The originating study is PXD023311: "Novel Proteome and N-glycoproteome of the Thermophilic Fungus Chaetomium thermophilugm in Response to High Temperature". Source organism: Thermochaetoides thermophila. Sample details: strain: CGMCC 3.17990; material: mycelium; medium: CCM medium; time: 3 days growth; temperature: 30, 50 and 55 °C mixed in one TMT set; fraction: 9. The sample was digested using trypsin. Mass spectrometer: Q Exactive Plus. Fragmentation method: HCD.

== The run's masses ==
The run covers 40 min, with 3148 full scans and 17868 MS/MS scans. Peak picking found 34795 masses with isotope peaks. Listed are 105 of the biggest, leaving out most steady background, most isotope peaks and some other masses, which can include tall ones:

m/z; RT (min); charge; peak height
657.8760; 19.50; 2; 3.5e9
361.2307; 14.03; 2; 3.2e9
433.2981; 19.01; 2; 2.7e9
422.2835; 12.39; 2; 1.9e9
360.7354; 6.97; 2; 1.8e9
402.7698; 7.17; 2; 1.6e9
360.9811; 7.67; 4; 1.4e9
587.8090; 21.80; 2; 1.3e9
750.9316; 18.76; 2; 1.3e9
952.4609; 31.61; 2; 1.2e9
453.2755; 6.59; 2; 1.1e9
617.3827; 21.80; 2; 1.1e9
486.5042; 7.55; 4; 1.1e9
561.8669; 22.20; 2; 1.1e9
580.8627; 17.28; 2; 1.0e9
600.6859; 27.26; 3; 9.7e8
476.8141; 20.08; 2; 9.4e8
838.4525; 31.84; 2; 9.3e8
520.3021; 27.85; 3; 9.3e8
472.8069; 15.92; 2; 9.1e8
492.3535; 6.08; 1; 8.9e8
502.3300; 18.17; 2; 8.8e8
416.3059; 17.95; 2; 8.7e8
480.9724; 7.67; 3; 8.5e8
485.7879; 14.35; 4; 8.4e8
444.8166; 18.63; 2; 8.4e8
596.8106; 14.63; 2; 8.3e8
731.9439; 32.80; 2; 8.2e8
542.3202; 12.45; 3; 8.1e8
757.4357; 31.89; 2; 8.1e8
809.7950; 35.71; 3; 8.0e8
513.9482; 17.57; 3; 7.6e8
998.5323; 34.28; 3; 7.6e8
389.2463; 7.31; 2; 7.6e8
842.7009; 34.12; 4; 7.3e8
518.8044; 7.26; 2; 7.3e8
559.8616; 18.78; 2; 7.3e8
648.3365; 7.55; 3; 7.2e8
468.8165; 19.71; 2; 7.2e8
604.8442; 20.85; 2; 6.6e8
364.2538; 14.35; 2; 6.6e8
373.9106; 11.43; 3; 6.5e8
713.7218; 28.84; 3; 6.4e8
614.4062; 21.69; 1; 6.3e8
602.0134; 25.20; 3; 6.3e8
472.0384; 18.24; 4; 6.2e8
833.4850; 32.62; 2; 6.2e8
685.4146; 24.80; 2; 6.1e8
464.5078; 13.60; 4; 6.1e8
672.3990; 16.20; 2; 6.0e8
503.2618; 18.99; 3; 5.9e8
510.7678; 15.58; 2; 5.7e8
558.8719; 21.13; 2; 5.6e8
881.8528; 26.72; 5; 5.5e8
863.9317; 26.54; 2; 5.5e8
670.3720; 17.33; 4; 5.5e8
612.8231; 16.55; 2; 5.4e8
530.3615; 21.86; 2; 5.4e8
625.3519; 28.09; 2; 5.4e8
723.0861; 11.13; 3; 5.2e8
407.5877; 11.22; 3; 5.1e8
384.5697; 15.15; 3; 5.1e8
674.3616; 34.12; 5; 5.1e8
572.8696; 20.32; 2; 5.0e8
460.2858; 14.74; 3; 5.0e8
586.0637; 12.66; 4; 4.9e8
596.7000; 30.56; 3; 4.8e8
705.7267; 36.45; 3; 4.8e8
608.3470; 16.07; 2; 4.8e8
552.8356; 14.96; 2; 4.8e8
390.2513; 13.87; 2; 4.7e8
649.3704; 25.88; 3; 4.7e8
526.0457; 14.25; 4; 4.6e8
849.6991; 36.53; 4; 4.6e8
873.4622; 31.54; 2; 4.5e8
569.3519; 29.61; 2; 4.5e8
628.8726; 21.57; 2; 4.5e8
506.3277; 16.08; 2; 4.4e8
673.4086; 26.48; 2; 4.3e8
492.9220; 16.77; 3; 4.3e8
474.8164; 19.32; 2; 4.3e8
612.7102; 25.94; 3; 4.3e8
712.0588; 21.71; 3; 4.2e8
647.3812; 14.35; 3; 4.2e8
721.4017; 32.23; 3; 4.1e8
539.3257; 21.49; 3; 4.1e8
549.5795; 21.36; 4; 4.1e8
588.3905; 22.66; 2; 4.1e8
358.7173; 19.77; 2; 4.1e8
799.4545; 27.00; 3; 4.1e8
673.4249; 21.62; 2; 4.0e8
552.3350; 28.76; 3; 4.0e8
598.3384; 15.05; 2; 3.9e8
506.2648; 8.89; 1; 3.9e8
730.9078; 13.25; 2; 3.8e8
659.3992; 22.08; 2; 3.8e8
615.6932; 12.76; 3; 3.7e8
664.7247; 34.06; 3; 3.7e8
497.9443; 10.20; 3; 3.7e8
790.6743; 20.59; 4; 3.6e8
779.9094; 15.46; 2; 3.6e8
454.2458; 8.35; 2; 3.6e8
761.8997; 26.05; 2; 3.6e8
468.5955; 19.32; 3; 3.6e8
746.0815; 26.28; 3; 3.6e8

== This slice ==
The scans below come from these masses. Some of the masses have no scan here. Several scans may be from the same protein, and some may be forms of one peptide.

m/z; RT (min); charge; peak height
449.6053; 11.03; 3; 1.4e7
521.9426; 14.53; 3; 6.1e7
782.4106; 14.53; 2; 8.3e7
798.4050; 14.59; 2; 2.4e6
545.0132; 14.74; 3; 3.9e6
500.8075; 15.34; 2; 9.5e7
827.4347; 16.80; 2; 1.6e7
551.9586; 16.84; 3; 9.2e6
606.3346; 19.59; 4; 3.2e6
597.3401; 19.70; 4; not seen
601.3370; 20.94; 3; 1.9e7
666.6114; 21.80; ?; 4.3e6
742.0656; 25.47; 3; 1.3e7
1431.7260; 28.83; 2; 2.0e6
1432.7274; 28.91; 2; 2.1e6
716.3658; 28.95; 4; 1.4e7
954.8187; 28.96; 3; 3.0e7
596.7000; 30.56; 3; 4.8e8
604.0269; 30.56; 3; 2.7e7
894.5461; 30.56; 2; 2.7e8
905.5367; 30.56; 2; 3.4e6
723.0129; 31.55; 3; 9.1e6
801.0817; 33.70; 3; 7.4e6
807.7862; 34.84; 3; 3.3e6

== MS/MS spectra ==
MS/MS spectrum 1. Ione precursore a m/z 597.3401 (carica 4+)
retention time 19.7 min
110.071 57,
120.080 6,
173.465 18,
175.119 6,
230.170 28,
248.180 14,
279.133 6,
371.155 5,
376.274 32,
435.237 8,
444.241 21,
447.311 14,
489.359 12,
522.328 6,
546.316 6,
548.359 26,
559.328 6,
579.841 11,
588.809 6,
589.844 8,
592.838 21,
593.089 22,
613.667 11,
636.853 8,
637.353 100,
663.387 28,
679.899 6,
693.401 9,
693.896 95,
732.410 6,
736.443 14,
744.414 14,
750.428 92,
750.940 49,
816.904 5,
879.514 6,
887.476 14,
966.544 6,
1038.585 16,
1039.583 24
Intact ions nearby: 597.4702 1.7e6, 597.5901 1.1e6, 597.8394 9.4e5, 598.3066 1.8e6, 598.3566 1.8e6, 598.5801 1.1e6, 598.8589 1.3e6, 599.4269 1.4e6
What each peak is: y1 (376.274), y2 (447.311), y3 (548.359), y4 (663.387), y6 (887.476), y6 2+ (444.241), b5 2+ (522.328), b6 2+ (579.841), b7 2+ (637.353), b8 2+ (693.896), b10 3+ (546.316), b12 3+ (613.667), y5-H2O (732.410), y6-H2O 2+ (435.237), precursor-H2O 4+ (592.838), precursor-NH3 4+ (593.089), immonium H (110.071), cleaved tag (230.170)
Peptide: (+229.16)-ILK(+229.16)DDDDLIHSDTAK(+229.16) (0.99)

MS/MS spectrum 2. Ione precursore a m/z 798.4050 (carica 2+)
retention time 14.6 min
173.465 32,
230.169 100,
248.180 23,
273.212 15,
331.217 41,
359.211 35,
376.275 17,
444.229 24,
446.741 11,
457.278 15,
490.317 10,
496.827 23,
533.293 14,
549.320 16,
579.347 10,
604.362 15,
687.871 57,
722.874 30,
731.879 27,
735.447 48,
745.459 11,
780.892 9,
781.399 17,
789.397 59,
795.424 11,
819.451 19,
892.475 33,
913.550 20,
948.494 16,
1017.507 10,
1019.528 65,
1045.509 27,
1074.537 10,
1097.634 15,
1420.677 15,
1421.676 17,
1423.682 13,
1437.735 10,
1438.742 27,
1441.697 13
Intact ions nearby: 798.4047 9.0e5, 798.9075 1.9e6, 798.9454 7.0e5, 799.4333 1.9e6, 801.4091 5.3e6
What each peak is: y1 (376.275), y2 (490.317), y3 (604.362), y5 (819.451), y6 (948.494), y7 (1019.528), b1 (359.211), a1 (331.217), precursor-H2O 2+ (789.397), cleaved tag (230.169)
Peptide: (+229.16)-EW(+31.99)AESQNNK(+229.16) (0.90)

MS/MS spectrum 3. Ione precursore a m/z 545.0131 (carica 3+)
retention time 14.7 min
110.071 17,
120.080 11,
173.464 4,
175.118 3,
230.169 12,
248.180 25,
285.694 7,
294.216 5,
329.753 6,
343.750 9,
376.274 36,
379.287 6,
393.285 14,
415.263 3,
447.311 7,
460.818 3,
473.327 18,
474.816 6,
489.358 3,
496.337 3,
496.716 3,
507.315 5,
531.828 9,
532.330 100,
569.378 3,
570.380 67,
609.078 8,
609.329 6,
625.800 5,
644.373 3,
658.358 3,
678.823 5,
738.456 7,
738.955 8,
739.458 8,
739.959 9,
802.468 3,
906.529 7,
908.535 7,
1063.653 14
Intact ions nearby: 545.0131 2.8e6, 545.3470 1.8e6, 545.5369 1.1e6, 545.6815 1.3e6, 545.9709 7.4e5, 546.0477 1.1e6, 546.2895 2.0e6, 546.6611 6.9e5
What each peak is: y1 (376.274), y2 (473.327), y3 (570.380), y3 2+ (285.694), b1 2+ (294.216), b2 2+ (343.750), b3 2+ (393.285), b4 2+ (474.816), b5 (1063.653), b5 2+ (532.330), cleaved tag (230.169)
Peptide: (+229.16)-K(+229.16)VVYDPPK(+229.16) (0.99)

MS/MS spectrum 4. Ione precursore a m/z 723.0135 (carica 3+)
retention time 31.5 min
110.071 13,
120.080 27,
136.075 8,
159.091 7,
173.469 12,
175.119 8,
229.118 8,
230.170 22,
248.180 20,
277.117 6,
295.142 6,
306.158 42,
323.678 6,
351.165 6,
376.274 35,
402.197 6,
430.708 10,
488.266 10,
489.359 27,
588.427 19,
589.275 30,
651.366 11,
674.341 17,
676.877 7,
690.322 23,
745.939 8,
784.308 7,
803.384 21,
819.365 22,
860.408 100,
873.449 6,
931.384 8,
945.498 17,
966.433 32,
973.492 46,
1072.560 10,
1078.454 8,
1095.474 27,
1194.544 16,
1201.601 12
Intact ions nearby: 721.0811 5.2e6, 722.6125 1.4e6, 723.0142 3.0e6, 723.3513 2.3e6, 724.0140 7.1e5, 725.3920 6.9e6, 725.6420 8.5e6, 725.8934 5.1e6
What each peak is: y1 (175.119), y2 (306.158), y5 (589.275), y5 2+ (295.142), y6 (690.322), y7 (819.365), y8 (966.433), y9 (1095.474), y10 (1194.544), b3 (488.266), b4 (674.341), b5 (803.384), b6 (860.408), b7 (973.492), b8 (1072.560), b9 (1201.601), y9-NH3 (1078.454), a7 (945.498), internal VE (229.118), internal EF (277.117), immonium F (120.080), immonium W (159.091), cleaved tag (230.170)
Peptide: (+229.16)-GNSWEGIVEFETPADMR (0.99)

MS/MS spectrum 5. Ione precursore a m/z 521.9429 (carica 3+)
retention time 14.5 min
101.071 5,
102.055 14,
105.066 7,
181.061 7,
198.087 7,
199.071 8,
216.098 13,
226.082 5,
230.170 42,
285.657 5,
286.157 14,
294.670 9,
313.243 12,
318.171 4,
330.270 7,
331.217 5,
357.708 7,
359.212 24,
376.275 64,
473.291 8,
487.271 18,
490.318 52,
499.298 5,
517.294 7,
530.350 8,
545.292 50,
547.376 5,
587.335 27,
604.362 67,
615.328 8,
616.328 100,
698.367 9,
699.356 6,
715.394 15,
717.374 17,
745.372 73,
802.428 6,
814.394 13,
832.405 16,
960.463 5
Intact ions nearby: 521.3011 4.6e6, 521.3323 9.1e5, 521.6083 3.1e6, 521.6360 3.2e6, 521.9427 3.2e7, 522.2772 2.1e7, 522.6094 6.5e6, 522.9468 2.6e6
Relative to scan 2, the neutral mass is about 31.99 Da lighter. The peaks in common include scan 2's b1, y1, y2 and y3.
What each peak is: y1 (376.275), y2 (490.318), y3 (604.362), b1 (359.212), b2 (545.292), b3 (616.328), b4 (745.372), b5 (832.405), b6 (960.463), y2-NH3 (473.291), y3-NH3 (587.335), y4-NH3 (715.394), y5-NH3 (802.428), b5-H2O (814.394), a1 (331.217), a2 (517.294), a4 (717.374), internal SQ-H2O (198.087), internal SQ (216.098), immonium Q (101.071), immonium E (102.055), cleaved tag (230.170)
Peptide: (+229.16)-EWAESQNNK(+229.16) (0.99)

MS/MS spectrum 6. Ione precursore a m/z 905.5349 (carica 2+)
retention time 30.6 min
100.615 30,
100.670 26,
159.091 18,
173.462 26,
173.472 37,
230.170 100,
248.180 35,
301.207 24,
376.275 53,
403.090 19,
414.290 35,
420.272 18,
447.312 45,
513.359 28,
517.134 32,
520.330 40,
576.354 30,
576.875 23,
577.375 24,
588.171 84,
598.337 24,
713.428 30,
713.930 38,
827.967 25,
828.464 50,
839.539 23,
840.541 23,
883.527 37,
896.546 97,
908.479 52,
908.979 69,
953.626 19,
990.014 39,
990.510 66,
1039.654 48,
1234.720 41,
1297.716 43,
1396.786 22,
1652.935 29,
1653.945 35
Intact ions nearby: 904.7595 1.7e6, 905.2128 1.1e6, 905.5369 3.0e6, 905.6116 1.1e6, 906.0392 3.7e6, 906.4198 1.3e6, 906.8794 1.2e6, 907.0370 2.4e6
What each peak is: y1 (376.275), y2 (447.312), y3 (576.354), y10 (1297.716), y11 (1396.786), b1 (301.207), b2 (414.290), b3 (513.359), b10 (1234.720), cleaved tag (230.170)
Peptide: (+229.16)-ALVGTILTVDEAK(+229.16) plus a sodium ion in place of a proton (+21.982 Da), site not determined (0.90)

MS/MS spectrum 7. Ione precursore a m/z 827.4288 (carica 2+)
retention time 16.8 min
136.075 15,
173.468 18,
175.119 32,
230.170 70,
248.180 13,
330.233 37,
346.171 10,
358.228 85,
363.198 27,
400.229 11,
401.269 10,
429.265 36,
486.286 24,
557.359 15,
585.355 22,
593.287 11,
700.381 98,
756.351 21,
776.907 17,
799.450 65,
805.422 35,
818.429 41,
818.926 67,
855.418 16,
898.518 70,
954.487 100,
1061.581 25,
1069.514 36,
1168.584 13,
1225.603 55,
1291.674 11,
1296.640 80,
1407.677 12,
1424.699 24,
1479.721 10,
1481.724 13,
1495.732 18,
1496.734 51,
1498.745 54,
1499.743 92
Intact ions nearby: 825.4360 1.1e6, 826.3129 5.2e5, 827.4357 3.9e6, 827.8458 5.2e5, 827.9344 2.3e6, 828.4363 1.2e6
What each peak is: y1 (175.119), y3 (363.198), y5 (593.287), y6 (756.351), y7 (855.418), y8 (954.487), y9 (1069.514), y10 (1168.584), y11 (1225.603), y12 (1296.640), b1 (358.228), b2 (429.265), b3 (486.286), b4 (585.355), b5 (700.381), b6 (799.450), b7 (898.518), b8 (1061.581), b10 (1291.674), y3-NH3 (346.171), a1 (330.233), a2 (401.269), a4 (557.359), precursor-H2O 2+ (818.429), precursor-NH3 2+ (818.926), immonium Y (136.075), cleaved tag (230.170)
Peptide: (+229.16)-QAGVDVVYTETSR (0.90)

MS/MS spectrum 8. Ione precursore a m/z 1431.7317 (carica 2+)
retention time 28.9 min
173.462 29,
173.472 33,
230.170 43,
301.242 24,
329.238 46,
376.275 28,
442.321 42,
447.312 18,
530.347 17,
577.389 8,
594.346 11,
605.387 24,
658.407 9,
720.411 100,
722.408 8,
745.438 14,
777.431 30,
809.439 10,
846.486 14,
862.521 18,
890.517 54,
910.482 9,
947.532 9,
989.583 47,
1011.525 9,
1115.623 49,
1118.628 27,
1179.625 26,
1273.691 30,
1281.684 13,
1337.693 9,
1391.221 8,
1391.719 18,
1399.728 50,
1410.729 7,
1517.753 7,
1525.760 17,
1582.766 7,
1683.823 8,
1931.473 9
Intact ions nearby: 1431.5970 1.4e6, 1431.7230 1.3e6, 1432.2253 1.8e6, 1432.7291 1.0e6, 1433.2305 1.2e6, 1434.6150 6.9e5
What each peak is: y1 (376.275), y2 (447.312), y3 (594.346), y4 (722.408), y5 (809.439), y6 (910.482), y7 (1011.525), y9 (1179.625), y11 (1337.693), b1 (329.238), b2 (442.321), b3 (605.387), b4 (720.411), b5 (777.431), b6 (890.517), b7 (989.583), b8 (1118.628), b9 (1281.684), b10 (1410.729), b11 (1525.760), b12 (1582.766), b13 (1683.823), y3-CH4SO (530.347), y4-CH4SO (658.407), y5-CH4SO (745.438), y6-CH4SO (846.486), y7-CH4SO (947.532), y9-CH4SO (1115.623), y11-CH4SO (1273.691), y13-CH4SO (1517.753), a1 (301.242), a3 (577.389), a6 (862.521), precursor-CH4SO 2+ (1399.728), cleaved tag (230.170)
Peptide: (+229.16)-VLYDGLVEYEDGTPATTSQM(+15.99)AK(+229.16) (0.99)

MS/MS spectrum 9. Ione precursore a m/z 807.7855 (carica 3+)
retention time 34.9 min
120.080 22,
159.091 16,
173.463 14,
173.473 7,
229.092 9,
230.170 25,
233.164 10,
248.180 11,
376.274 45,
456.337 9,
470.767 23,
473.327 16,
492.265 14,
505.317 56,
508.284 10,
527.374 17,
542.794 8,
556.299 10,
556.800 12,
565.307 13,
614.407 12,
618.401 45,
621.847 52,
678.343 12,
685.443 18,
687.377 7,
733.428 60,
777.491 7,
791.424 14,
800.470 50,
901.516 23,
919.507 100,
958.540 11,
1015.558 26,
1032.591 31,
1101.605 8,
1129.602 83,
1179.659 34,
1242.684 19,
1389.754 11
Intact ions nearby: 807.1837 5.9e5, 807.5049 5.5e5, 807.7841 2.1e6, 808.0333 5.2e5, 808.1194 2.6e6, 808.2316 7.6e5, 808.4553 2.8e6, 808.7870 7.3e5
What each peak is: y1 (376.274), y2 (505.317), y3 (618.401), y4 (733.428), y5 (919.507), y6 (1032.591), y7 (1179.659), b2 (456.337), b3 (527.374), b4 (614.407), b5 (685.443), b6 (800.470), b7 (901.516), b8 (958.540), b9 (1015.558), b10 (1129.602), b11 (1242.684), b12 (1389.754), y6-NH3 2+ (508.284), a10 (1101.605), internal GGN (229.092), immonium F (120.080), immonium W (159.091), cleaved tag (230.170)
Peptide: (+229.16)-ILASADTGGNIFIWDIEK(+229.16) (0.99)

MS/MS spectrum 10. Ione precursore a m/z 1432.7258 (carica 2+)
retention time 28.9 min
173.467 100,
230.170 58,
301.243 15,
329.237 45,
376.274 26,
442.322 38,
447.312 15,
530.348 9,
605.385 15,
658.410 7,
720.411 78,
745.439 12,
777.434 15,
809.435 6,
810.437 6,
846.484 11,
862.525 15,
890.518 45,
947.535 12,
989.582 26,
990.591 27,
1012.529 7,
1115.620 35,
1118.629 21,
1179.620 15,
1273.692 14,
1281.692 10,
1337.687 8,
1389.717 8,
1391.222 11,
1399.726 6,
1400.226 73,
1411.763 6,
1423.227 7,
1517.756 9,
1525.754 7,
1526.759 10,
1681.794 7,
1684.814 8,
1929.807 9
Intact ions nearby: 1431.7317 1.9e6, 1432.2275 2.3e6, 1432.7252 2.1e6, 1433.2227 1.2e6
What each peak is: y1 (376.274), y2 (447.312), y5 (809.435), y9 (1179.620), y11 (1337.687), b1 (329.237), b2 (442.322), b3 (605.385), b4 (720.411), b5 (777.434), b6 (890.518), b7 (989.582), b8 (1118.629), b9 (1281.692), b11 (1525.754), y3-CH4SO (530.348), y4-CH4SO (658.410), y5-CH4SO (745.439), y6-CH4SO (846.484), y7-CH4SO (947.535), y9-CH4SO (1115.620), y11-CH4SO (1273.692), y13-CH4SO (1517.756), a1 (301.243), a6 (862.525), precursor-CH4SO 2+ (1399.726), cleaved tag (230.170), y5 isotope (810.437), b7 isotope (990.591), precursor-CH4SO 2+ isotope (1400.226), b11 isotope (1526.759)
Peptide: (+229.16)-VLYDGLVEYEDGTPATTSQM(+15.99)AK(+229.16) at M+2 (0.99)

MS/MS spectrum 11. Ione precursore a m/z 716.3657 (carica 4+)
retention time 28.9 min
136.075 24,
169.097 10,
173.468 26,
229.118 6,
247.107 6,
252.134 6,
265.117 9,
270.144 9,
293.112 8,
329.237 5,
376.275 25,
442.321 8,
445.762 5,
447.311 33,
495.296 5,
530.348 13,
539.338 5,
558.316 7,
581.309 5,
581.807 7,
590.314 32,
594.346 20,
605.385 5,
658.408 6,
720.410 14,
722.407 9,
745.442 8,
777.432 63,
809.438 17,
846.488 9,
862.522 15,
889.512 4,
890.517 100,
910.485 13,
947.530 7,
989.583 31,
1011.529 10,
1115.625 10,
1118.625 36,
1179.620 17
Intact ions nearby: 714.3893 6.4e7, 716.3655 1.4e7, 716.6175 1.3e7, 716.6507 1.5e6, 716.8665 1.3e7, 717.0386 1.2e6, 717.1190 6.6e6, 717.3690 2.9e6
Same neutral mass as scan 8, in a different charge state and at about the same time. Shared peaks include scan 8's y1, y2, y3, y4, y5, y6, y7 and y9.
What each peak is: y1 (376.275), y2 (447.311), y3 (594.346), y4 (722.407), y5 (809.438), y6 (910.485), y7 (1011.529), y9 (1179.620), y9 2+ (590.314), b1 (329.237), b2 (442.321), b3 (605.385), b4 (720.410), b5 (777.432), b6 (890.517), b7 (989.583), b8 (1118.625), y3-CH4SO (530.348), y4-CH4SO (658.408), y5-CH4SO (745.442), y6-CH4SO (846.488), y7-CH4SO (947.530), y9-CH4SO (1115.625), y9-CH4SO 2+ (558.316), y9-H2O 2+ (581.309), a6 (862.522), internal PA (169.097), internal VE (229.118), internal TPA-H2O (252.134), internal EY-CO (265.117), internal TPA (270.144), internal EY (293.112), immonium Y (136.075), y9-H2O 2+ isotope (581.807)
Peptide: (+229.16)-VLYDGLVEYEDGTPATTSQM(+15.99)AK(+229.16) (0.99)

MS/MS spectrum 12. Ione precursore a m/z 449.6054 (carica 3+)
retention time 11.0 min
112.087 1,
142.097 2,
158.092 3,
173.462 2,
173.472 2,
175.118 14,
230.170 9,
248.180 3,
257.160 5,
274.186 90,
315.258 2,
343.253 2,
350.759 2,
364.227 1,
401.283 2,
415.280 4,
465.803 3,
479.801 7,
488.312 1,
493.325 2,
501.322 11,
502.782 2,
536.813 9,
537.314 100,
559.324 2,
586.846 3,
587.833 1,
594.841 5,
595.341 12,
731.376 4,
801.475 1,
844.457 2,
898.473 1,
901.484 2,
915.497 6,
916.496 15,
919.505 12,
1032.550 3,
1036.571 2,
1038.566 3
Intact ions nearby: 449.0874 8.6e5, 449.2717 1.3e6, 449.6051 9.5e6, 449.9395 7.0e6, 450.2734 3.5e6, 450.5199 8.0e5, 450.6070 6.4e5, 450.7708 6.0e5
What each peak is: y1 (175.118), y2 (274.186), y6 2+ (502.782), b1 (343.253), b2 2+ (350.759), b3 2+ (415.280), b4 2+ (479.801), b5 2+ (537.314), b6 2+ (586.846), y1-NH3 (158.092), y2-NH3 (257.160), a1 (315.258), internal K(+229.16)EED (731.376), immonium R-NH3 (112.087), cleaved tag (230.170)
Peptide: (+229.16)-IK(+229.16)EEDVR (0.99)

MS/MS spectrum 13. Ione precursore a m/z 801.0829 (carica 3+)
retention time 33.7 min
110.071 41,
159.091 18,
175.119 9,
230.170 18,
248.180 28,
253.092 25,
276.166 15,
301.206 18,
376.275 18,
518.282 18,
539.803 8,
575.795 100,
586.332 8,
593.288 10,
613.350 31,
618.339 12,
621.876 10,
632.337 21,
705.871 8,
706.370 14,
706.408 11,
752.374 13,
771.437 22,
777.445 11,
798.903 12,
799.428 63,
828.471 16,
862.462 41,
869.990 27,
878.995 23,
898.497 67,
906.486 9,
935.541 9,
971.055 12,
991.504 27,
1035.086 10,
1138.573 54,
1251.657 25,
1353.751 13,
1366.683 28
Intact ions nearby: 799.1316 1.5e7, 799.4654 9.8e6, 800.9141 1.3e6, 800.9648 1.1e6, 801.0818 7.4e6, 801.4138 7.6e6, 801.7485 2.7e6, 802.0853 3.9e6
What each peak is: y1 (175.119), y2 (276.166), y5 (593.288), y6 (706.370), y8 (862.462), y9 (991.504), y10 (1138.573), y11 (1251.657), y12 (1366.683), y13 2+ (752.374), b1 (301.206), b5 (613.350), b6 (799.428), b7 (898.497), b8 2+ (518.282), b9 2+ (575.795), b10 2+ (632.337), b11 2+ (705.871), b13 2+ (798.903), a6 (771.437), internal HD (253.092), immonium H (110.071), immonium W (159.091), cleaved tag (230.170)
Peptide: (+229.16)-APGTGWVHDIFEGVLTSETR (0.99)

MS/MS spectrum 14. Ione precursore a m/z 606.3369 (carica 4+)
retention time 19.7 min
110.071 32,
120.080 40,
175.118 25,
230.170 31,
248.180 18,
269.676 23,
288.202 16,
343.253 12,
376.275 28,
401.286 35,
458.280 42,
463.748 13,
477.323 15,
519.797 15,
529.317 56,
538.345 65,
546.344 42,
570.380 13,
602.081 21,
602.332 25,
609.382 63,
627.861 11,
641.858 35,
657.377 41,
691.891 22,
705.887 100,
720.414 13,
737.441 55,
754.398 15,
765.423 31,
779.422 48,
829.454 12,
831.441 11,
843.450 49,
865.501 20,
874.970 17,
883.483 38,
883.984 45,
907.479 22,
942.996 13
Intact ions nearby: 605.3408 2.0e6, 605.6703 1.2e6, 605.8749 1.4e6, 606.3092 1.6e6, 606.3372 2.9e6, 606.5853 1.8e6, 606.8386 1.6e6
What each peak is: y1 (175.118), y2 (288.202), y3 (401.286), y4 (538.345), y4 2+ (269.676), y5 (609.382), y6 (737.441), y7 (865.501), y14 2+ (883.483), b1 (343.253), b2 (458.280), b3 (529.317), b4 (657.377), b7 2+ (519.797), b9 2+ (641.858), b10 2+ (705.887), b11 2+ (779.422), b12 2+ (843.450), b13 2+ (907.479), b14 2+ (942.996), y6-NH3 (720.414), y14-NH3 2+ (874.970), precursor-NH3 4+ (602.081), internal PQRPFQ (754.398), immonium H (110.071), immonium F (120.080), cleaved tag (230.170), precursor-NH3 4+ isotope (602.332), y14 2+ isotope (883.984)
Peptide: (+229.16)-LDAQPQRPFQFQQAHIIR (0.99)

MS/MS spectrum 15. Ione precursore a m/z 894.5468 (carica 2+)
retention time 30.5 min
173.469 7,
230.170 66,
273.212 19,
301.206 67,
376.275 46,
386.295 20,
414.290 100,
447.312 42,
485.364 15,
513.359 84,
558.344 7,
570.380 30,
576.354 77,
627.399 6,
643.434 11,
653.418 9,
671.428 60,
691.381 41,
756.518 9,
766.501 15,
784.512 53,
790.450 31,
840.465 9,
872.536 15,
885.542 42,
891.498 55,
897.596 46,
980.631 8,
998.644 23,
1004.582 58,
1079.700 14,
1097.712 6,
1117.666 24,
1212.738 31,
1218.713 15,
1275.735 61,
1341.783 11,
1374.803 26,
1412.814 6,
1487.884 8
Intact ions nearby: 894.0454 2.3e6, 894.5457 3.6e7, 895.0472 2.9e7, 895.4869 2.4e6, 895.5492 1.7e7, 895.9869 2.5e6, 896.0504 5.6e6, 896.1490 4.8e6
Compared with scan 6, the neutral mass is about 21.98 Da lighter. Recurring here: scan 6's b1, b2, b3, y1, y2 and y3. Moved by the same mass: that scan's b10 to 1212.738, y10 to 1275.735, y11 to 1374.803.
What each peak is: y1 (376.275), y2 (447.312), y3 (576.354), y4 (691.381), y5 (790.450), y6 (891.498), y7 (1004.582), y8 (1117.666), y9 (1218.713), y10 (1275.735), y11 (1374.803), y12 (1487.884), b1 (301.206), b2 (414.290), b3 (513.359), b4 (570.380), b5 (671.428), b6 (784.512), b7 (897.596), b8 (998.644), b9 (1097.712), b10 (1212.738), b11 (1341.783), b12 (1412.814), y3-H2O (558.344), b5-H2O (653.418), b6-H2O (766.501), b8-H2O (980.631), b9-H2O (1079.700), a1 (273.212), a2 (386.295), a3 (485.364), a5 (643.434), a6 (756.518), precursor-H2O 2+ (885.542), cleaved tag (230.170)
Peptide: (+229.16)-ALVGTILTVDEAK(+229.16) (0.99)

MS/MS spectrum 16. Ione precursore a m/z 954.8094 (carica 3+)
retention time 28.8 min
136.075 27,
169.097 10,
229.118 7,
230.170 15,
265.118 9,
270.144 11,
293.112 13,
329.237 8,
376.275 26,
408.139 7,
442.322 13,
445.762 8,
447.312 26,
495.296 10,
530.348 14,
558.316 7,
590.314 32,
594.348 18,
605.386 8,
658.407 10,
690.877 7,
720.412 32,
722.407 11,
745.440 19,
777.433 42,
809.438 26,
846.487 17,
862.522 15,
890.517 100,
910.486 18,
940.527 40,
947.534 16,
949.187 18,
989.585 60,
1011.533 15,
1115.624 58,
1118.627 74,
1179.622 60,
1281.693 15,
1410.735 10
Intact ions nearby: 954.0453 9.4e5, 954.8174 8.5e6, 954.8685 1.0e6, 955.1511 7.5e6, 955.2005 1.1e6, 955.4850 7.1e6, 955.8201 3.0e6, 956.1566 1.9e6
The same neutral mass as scan 11, at another charge and at about the same time. The peaks in common include scan 11's y2, y3, y4, y5, y6, y7, y9 and y9 2+.
What each peak is: y1 (376.275), y2 (447.312), y3 (594.348), y4 (722.407), y5 (809.438), y6 (910.486), y7 (1011.533), y9 (1179.622), y9 2+ (590.314), b1 (329.237), b2 (442.322), b3 (605.386), b4 (720.412), b5 (777.433), b6 (890.517), b7 (989.585), b8 (1118.627), b9 (1281.693), b10 (1410.735), y3-CH4SO (530.348), y4-CH4SO (658.407), y5-CH4SO (745.440), y6-CH4SO (846.487), y7-CH4SO (947.534), y9-CH4SO (1115.624), y9-CH4SO 2+ (558.316), a6 (862.522), internal PA (169.097), internal VE (229.118), internal EY-CO (265.118), internal TPA (270.144), internal EY (293.112), internal YED (408.139), immonium Y (136.075), cleaved tag (230.170)
Peptide: (+229.16)-VLYDGLVEYEDGTPATTSQM(+15.99)AK(+229.16) (0.90)

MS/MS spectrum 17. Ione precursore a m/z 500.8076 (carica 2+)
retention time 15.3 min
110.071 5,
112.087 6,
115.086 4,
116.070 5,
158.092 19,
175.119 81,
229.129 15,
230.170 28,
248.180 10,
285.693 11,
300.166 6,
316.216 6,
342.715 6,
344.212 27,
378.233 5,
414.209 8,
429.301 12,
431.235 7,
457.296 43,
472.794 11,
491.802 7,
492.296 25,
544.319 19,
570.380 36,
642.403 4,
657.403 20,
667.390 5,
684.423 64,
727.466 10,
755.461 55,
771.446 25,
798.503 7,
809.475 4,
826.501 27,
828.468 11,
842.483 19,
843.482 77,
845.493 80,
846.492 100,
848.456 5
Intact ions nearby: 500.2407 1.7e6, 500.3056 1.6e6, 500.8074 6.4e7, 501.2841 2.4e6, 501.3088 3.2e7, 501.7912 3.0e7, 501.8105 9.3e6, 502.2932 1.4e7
What each peak is: y1 (175.119), y4 (431.235), y5 (544.319), y6 (657.403), b1 (344.212), b2 (457.296), b3 (570.380), b4 (684.423), b5 (755.461), b6 (826.501), y1-NH3 (158.092), y2-NH3 (229.129), y3-NH3 (300.166), y4-NH3 (414.209), b4-NH3 (667.390), b6-NH3 (809.475), a1 (316.216), a2 (429.301), a5 (727.466), a6 (798.503), precursor-H2O 2+ (491.802), precursor-NH3 2+ (492.296), immonium R-NH3 (112.087), cleaved tag (230.170)
Peptide: (+229.16)-NILNAAR (0.99)

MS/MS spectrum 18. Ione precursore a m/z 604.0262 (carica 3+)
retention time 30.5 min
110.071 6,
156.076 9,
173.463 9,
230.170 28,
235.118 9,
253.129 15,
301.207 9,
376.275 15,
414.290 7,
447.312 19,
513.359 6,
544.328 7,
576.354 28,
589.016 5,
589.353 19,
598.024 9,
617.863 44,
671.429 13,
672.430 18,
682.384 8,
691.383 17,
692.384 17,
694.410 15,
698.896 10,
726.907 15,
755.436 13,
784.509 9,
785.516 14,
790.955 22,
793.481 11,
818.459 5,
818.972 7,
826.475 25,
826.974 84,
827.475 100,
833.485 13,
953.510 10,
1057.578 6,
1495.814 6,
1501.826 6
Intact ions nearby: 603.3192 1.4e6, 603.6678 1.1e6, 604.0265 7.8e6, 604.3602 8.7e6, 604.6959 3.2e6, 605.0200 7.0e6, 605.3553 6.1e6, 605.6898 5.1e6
The same neutral mass as scan 6, at another charge and at about the same time. Shared peaks include scan 6's b1, b2, b3, y1, y2 and y3.
What each peak is: y1 (376.275), y2 (447.312), y3 (576.354), y11 2+ (698.896), y12 2+ (755.436), b1 (301.207), b2 (414.290), b3 (513.359), b5 (671.429), b6 (784.509), precursor-H2O 3+ (598.024), cleaved tag (230.170)
Peptide: (+229.16)-ALVGTILTVDEAK(+229.16) with a sodium ion in place of a proton (+21.982 Da); the site is not settled (0.90)

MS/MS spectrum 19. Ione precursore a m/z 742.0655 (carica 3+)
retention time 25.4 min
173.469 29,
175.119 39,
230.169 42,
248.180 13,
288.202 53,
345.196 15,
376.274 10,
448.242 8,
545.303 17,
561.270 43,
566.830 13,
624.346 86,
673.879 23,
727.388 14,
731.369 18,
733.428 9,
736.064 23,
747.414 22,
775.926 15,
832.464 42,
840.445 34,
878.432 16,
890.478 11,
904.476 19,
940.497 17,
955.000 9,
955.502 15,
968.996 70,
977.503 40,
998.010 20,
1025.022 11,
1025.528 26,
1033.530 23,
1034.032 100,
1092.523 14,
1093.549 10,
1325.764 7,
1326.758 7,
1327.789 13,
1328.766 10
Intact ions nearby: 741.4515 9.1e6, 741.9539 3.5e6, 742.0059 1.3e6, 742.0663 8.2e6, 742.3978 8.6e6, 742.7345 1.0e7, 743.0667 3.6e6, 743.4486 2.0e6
What each peak is: y1 (175.119), y2 (288.202), y4 (545.303), y6 (731.369), y7 (878.432), y8 (977.503), y9 (1092.523), y12 2+ (832.464), y14 2+ (940.497), b1 (345.196), b3 (561.270), b6 2+ (566.830), b7 2+ (624.346), b8 2+ (673.879), b9 2+ (747.414), b10 2+ (775.926), b11 2+ (840.445), b12 2+ (904.476), b13 2+ (968.996), precursor-H2O 3+ (736.064), cleaved tag (230.169)
Peptide: (+229.16)-DTDTLK(+229.16)DVFGEQEIR (0.99)

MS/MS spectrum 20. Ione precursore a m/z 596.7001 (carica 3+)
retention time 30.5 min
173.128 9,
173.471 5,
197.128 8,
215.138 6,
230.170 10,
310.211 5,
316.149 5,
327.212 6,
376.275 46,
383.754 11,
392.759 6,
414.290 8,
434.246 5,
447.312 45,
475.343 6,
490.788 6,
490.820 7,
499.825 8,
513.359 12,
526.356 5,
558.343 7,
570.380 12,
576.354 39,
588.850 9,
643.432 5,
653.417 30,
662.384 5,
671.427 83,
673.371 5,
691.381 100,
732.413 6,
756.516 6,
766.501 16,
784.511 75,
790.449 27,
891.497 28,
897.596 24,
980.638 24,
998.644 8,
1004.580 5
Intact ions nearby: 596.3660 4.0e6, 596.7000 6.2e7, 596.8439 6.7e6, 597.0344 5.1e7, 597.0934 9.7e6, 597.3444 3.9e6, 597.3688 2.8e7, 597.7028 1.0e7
Same neutral mass as scan 15, in a different charge state and at about the same time. Recurring here: that scan's b8, y1, y2, y3, y4, y5, y6 and y7.
What each peak is: y1 (376.275), y2 (447.312), y3 (576.354), y4 (691.381), y5 (790.449), y6 (891.497), y7 (1004.580), b2 (414.290), b3 (513.359), b4 (570.380), b5 (671.427), b6 (784.511), b7 (897.596), b8 (998.644), y3-H2O (558.343), y4-H2O (673.371), b5-H2O (653.417), b6-H2O (766.501), b8-H2O (980.638), a5 (643.432), a6 (756.516), internal TI-H2O (197.128), internal TI (215.138), internal TVD (316.149), cleaved tag (230.170)
Peptide: (+229.16)-ALVGTILTVDEAK(+229.16) (0.99)

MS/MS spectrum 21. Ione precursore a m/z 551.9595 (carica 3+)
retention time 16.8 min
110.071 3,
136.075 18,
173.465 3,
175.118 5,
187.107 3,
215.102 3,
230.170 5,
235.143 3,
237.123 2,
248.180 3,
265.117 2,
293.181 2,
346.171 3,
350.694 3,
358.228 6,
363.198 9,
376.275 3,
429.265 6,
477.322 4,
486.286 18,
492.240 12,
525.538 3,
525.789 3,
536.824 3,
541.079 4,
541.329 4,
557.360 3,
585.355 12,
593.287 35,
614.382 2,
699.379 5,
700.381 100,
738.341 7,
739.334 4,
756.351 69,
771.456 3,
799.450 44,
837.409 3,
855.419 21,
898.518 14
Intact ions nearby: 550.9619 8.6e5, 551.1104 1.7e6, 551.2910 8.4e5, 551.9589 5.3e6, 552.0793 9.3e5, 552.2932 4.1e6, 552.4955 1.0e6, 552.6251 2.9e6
The same neutral mass as scan 7, at another charge and at about the same time. The peaks in common include that scan's b5, b6, b7, y1, y3, y5, y6 and y7.
What each peak is: y1 (175.118), y3 (363.198), y4 (492.240), y5 (593.287), y6 (756.351), y7 (855.419), b1 (358.228), b2 (429.265), b3 (486.286), b4 (585.355), b5 (700.381), b6 (799.450), b7 (898.518), y3-NH3 (346.171), y6-H2O (738.341), y7-H2O (837.409), a4 (557.360), a6 (771.456), internal VD-CO (187.107), internal VD (215.102), internal YT-CO (237.123), internal YT (265.117), immonium Y (136.075), cleaved tag (230.170)
Peptide: (+229.16)-QAGVDVVYTETSR (0.99)

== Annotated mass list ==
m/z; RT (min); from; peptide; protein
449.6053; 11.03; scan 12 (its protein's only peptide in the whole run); (+229.16)-IK(+229.16)EEDVR; Nuclear rim protein 1 (G0S3R9) (rests on one peptide)
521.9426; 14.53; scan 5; (+229.16)-EWAESQNNK(+229.16); ATP synthase subunit 4 (G0RZL3)
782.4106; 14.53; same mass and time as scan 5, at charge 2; (+229.16)-EWAESQNNK(+229.16); ATP synthase subunit 4 (G0RZL3)
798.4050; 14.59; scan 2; (+229.16)-EW(+31.99)AESQNNK(+229.16); ATP synthase subunit 4 (G0RZL3)
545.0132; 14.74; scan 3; (+229.16)-K(+229.16)VVYDPPK(+229.16); quinol--cytochrome-c reductase (G0SES2)
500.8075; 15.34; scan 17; (+229.16)-NILNAAR; ATP synthase subunit 4 (G0RZL3)
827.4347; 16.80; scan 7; (+229.16)-QAGVDVVYTETSR; Splicing factor srp2-like protein (G0S8X5)
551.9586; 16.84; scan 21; (+229.16)-QAGVDVVYTETSR; Splicing factor srp2-like protein (G0S8X5)
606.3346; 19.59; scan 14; (+229.16)-LDAQPQRPFQFQQAHIIR; Ubiquitin-like domain-containing protein (G0SGZ2)
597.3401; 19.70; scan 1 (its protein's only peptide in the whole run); (+229.16)-ILK(+229.16)DDDDLIHSDTAK(+229.16); Putative pyridoxal phosphate binding protein (G0S3Y4) (rests on one peptide)
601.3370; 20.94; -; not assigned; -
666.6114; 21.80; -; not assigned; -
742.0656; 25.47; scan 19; (+229.16)-DTDTLK(+229.16)DVFGEQEIR; Ubiquitin-like domain-containing protein (G0SGZ2)
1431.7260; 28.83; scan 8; (+229.16)-VLYDGLVEYEDGTPATTSQM(+15.99)AK(+229.16); quinol--cytochrome-c reductase (G0SES2)
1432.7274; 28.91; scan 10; (+229.16)-VLYDGLVEYEDGTPATTSQM(+15.99)AK(+229.16) at M+2; quinol--cytochrome-c reductase (G0SES2)
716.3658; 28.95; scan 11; (+229.16)-VLYDGLVEYEDGTPATTSQM(+15.99)AK(+229.16); quinol--cytochrome-c reductase (G0SES2)
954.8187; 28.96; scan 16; (+229.16)-VLYDGLVEYEDGTPATTSQM(+15.99)AK(+229.16); quinol--cytochrome-c reductase (G0SES2)
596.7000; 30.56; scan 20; (+229.16)-ALVGTILTVDEAK(+229.16); quinol--cytochrome-c reductase (G0SES2)
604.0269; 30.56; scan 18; (+229.16)-ALVGTILTVDEAK(+229.16) and a sodium ion in place of a proton (+21.982 Da), position not fixed by the fragments; quinol--cytochrome-c reductase (G0SES2)
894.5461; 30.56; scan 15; (+229.16)-ALVGTILTVDEAK(+229.16); quinol--cytochrome-c reductase (G0SES2)
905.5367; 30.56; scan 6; (+229.16)-ALVGTILTVDEAK(+229.16), carrying a sodium ion in place of a proton (+21.982 Da) at an undetermined site; quinol--cytochrome-c reductase (G0SES2)
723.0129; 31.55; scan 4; (+229.16)-GNSWEGIVEFETPADMR; Splicing factor srp2-like protein (G0S8X5)
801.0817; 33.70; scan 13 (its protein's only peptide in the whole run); (+229.16)-APGTGWVHDIFEGVLTSETR; Ubiquitin carboxyl-terminal hydrolase (G0SCD8) (rests on one peptide)
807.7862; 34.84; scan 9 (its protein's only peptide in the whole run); (+229.16)-ILASADTGGNIFIWDIEK(+229.16); Transcription initiation factor TFIID subunit-like protein (G0SH10) (rests on one peptide)

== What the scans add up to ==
- Scans 2, 5 and 17: 2 peptides of ATP synthase subunit 4 (CTHT_0003360, G0RZL3, Chaetomium thermophilum). These scans cover residues 115-123 and 126-132 of its 247 residues.
- Scans 3, 6, 8, 10, 11, 15, 16, 18 and 20: 3 peptides of quinol--cytochrome-c reductase (CTHT_0059510, G0SES2, Chaetomium thermophilum). These scans cover residues 124-136, 238-259 and 309-316 of its 324 residues.
- Scans 4, 7 and 21: 2 peptides of Splicing factor srp2-like protein (CTHT_0043780, G0S8X5, Chaetomium thermophilum). These scans cover residues 118-130 and 132-148 of its 307 residues.
- Scans 14 and 19: 2 peptides of Ubiquitin-like domain-containing protein (CTHT_0068080, G0SGZ2, Chaetomium thermophilum). These scans cover residues 80-94 and 142-159 of its 795 residues.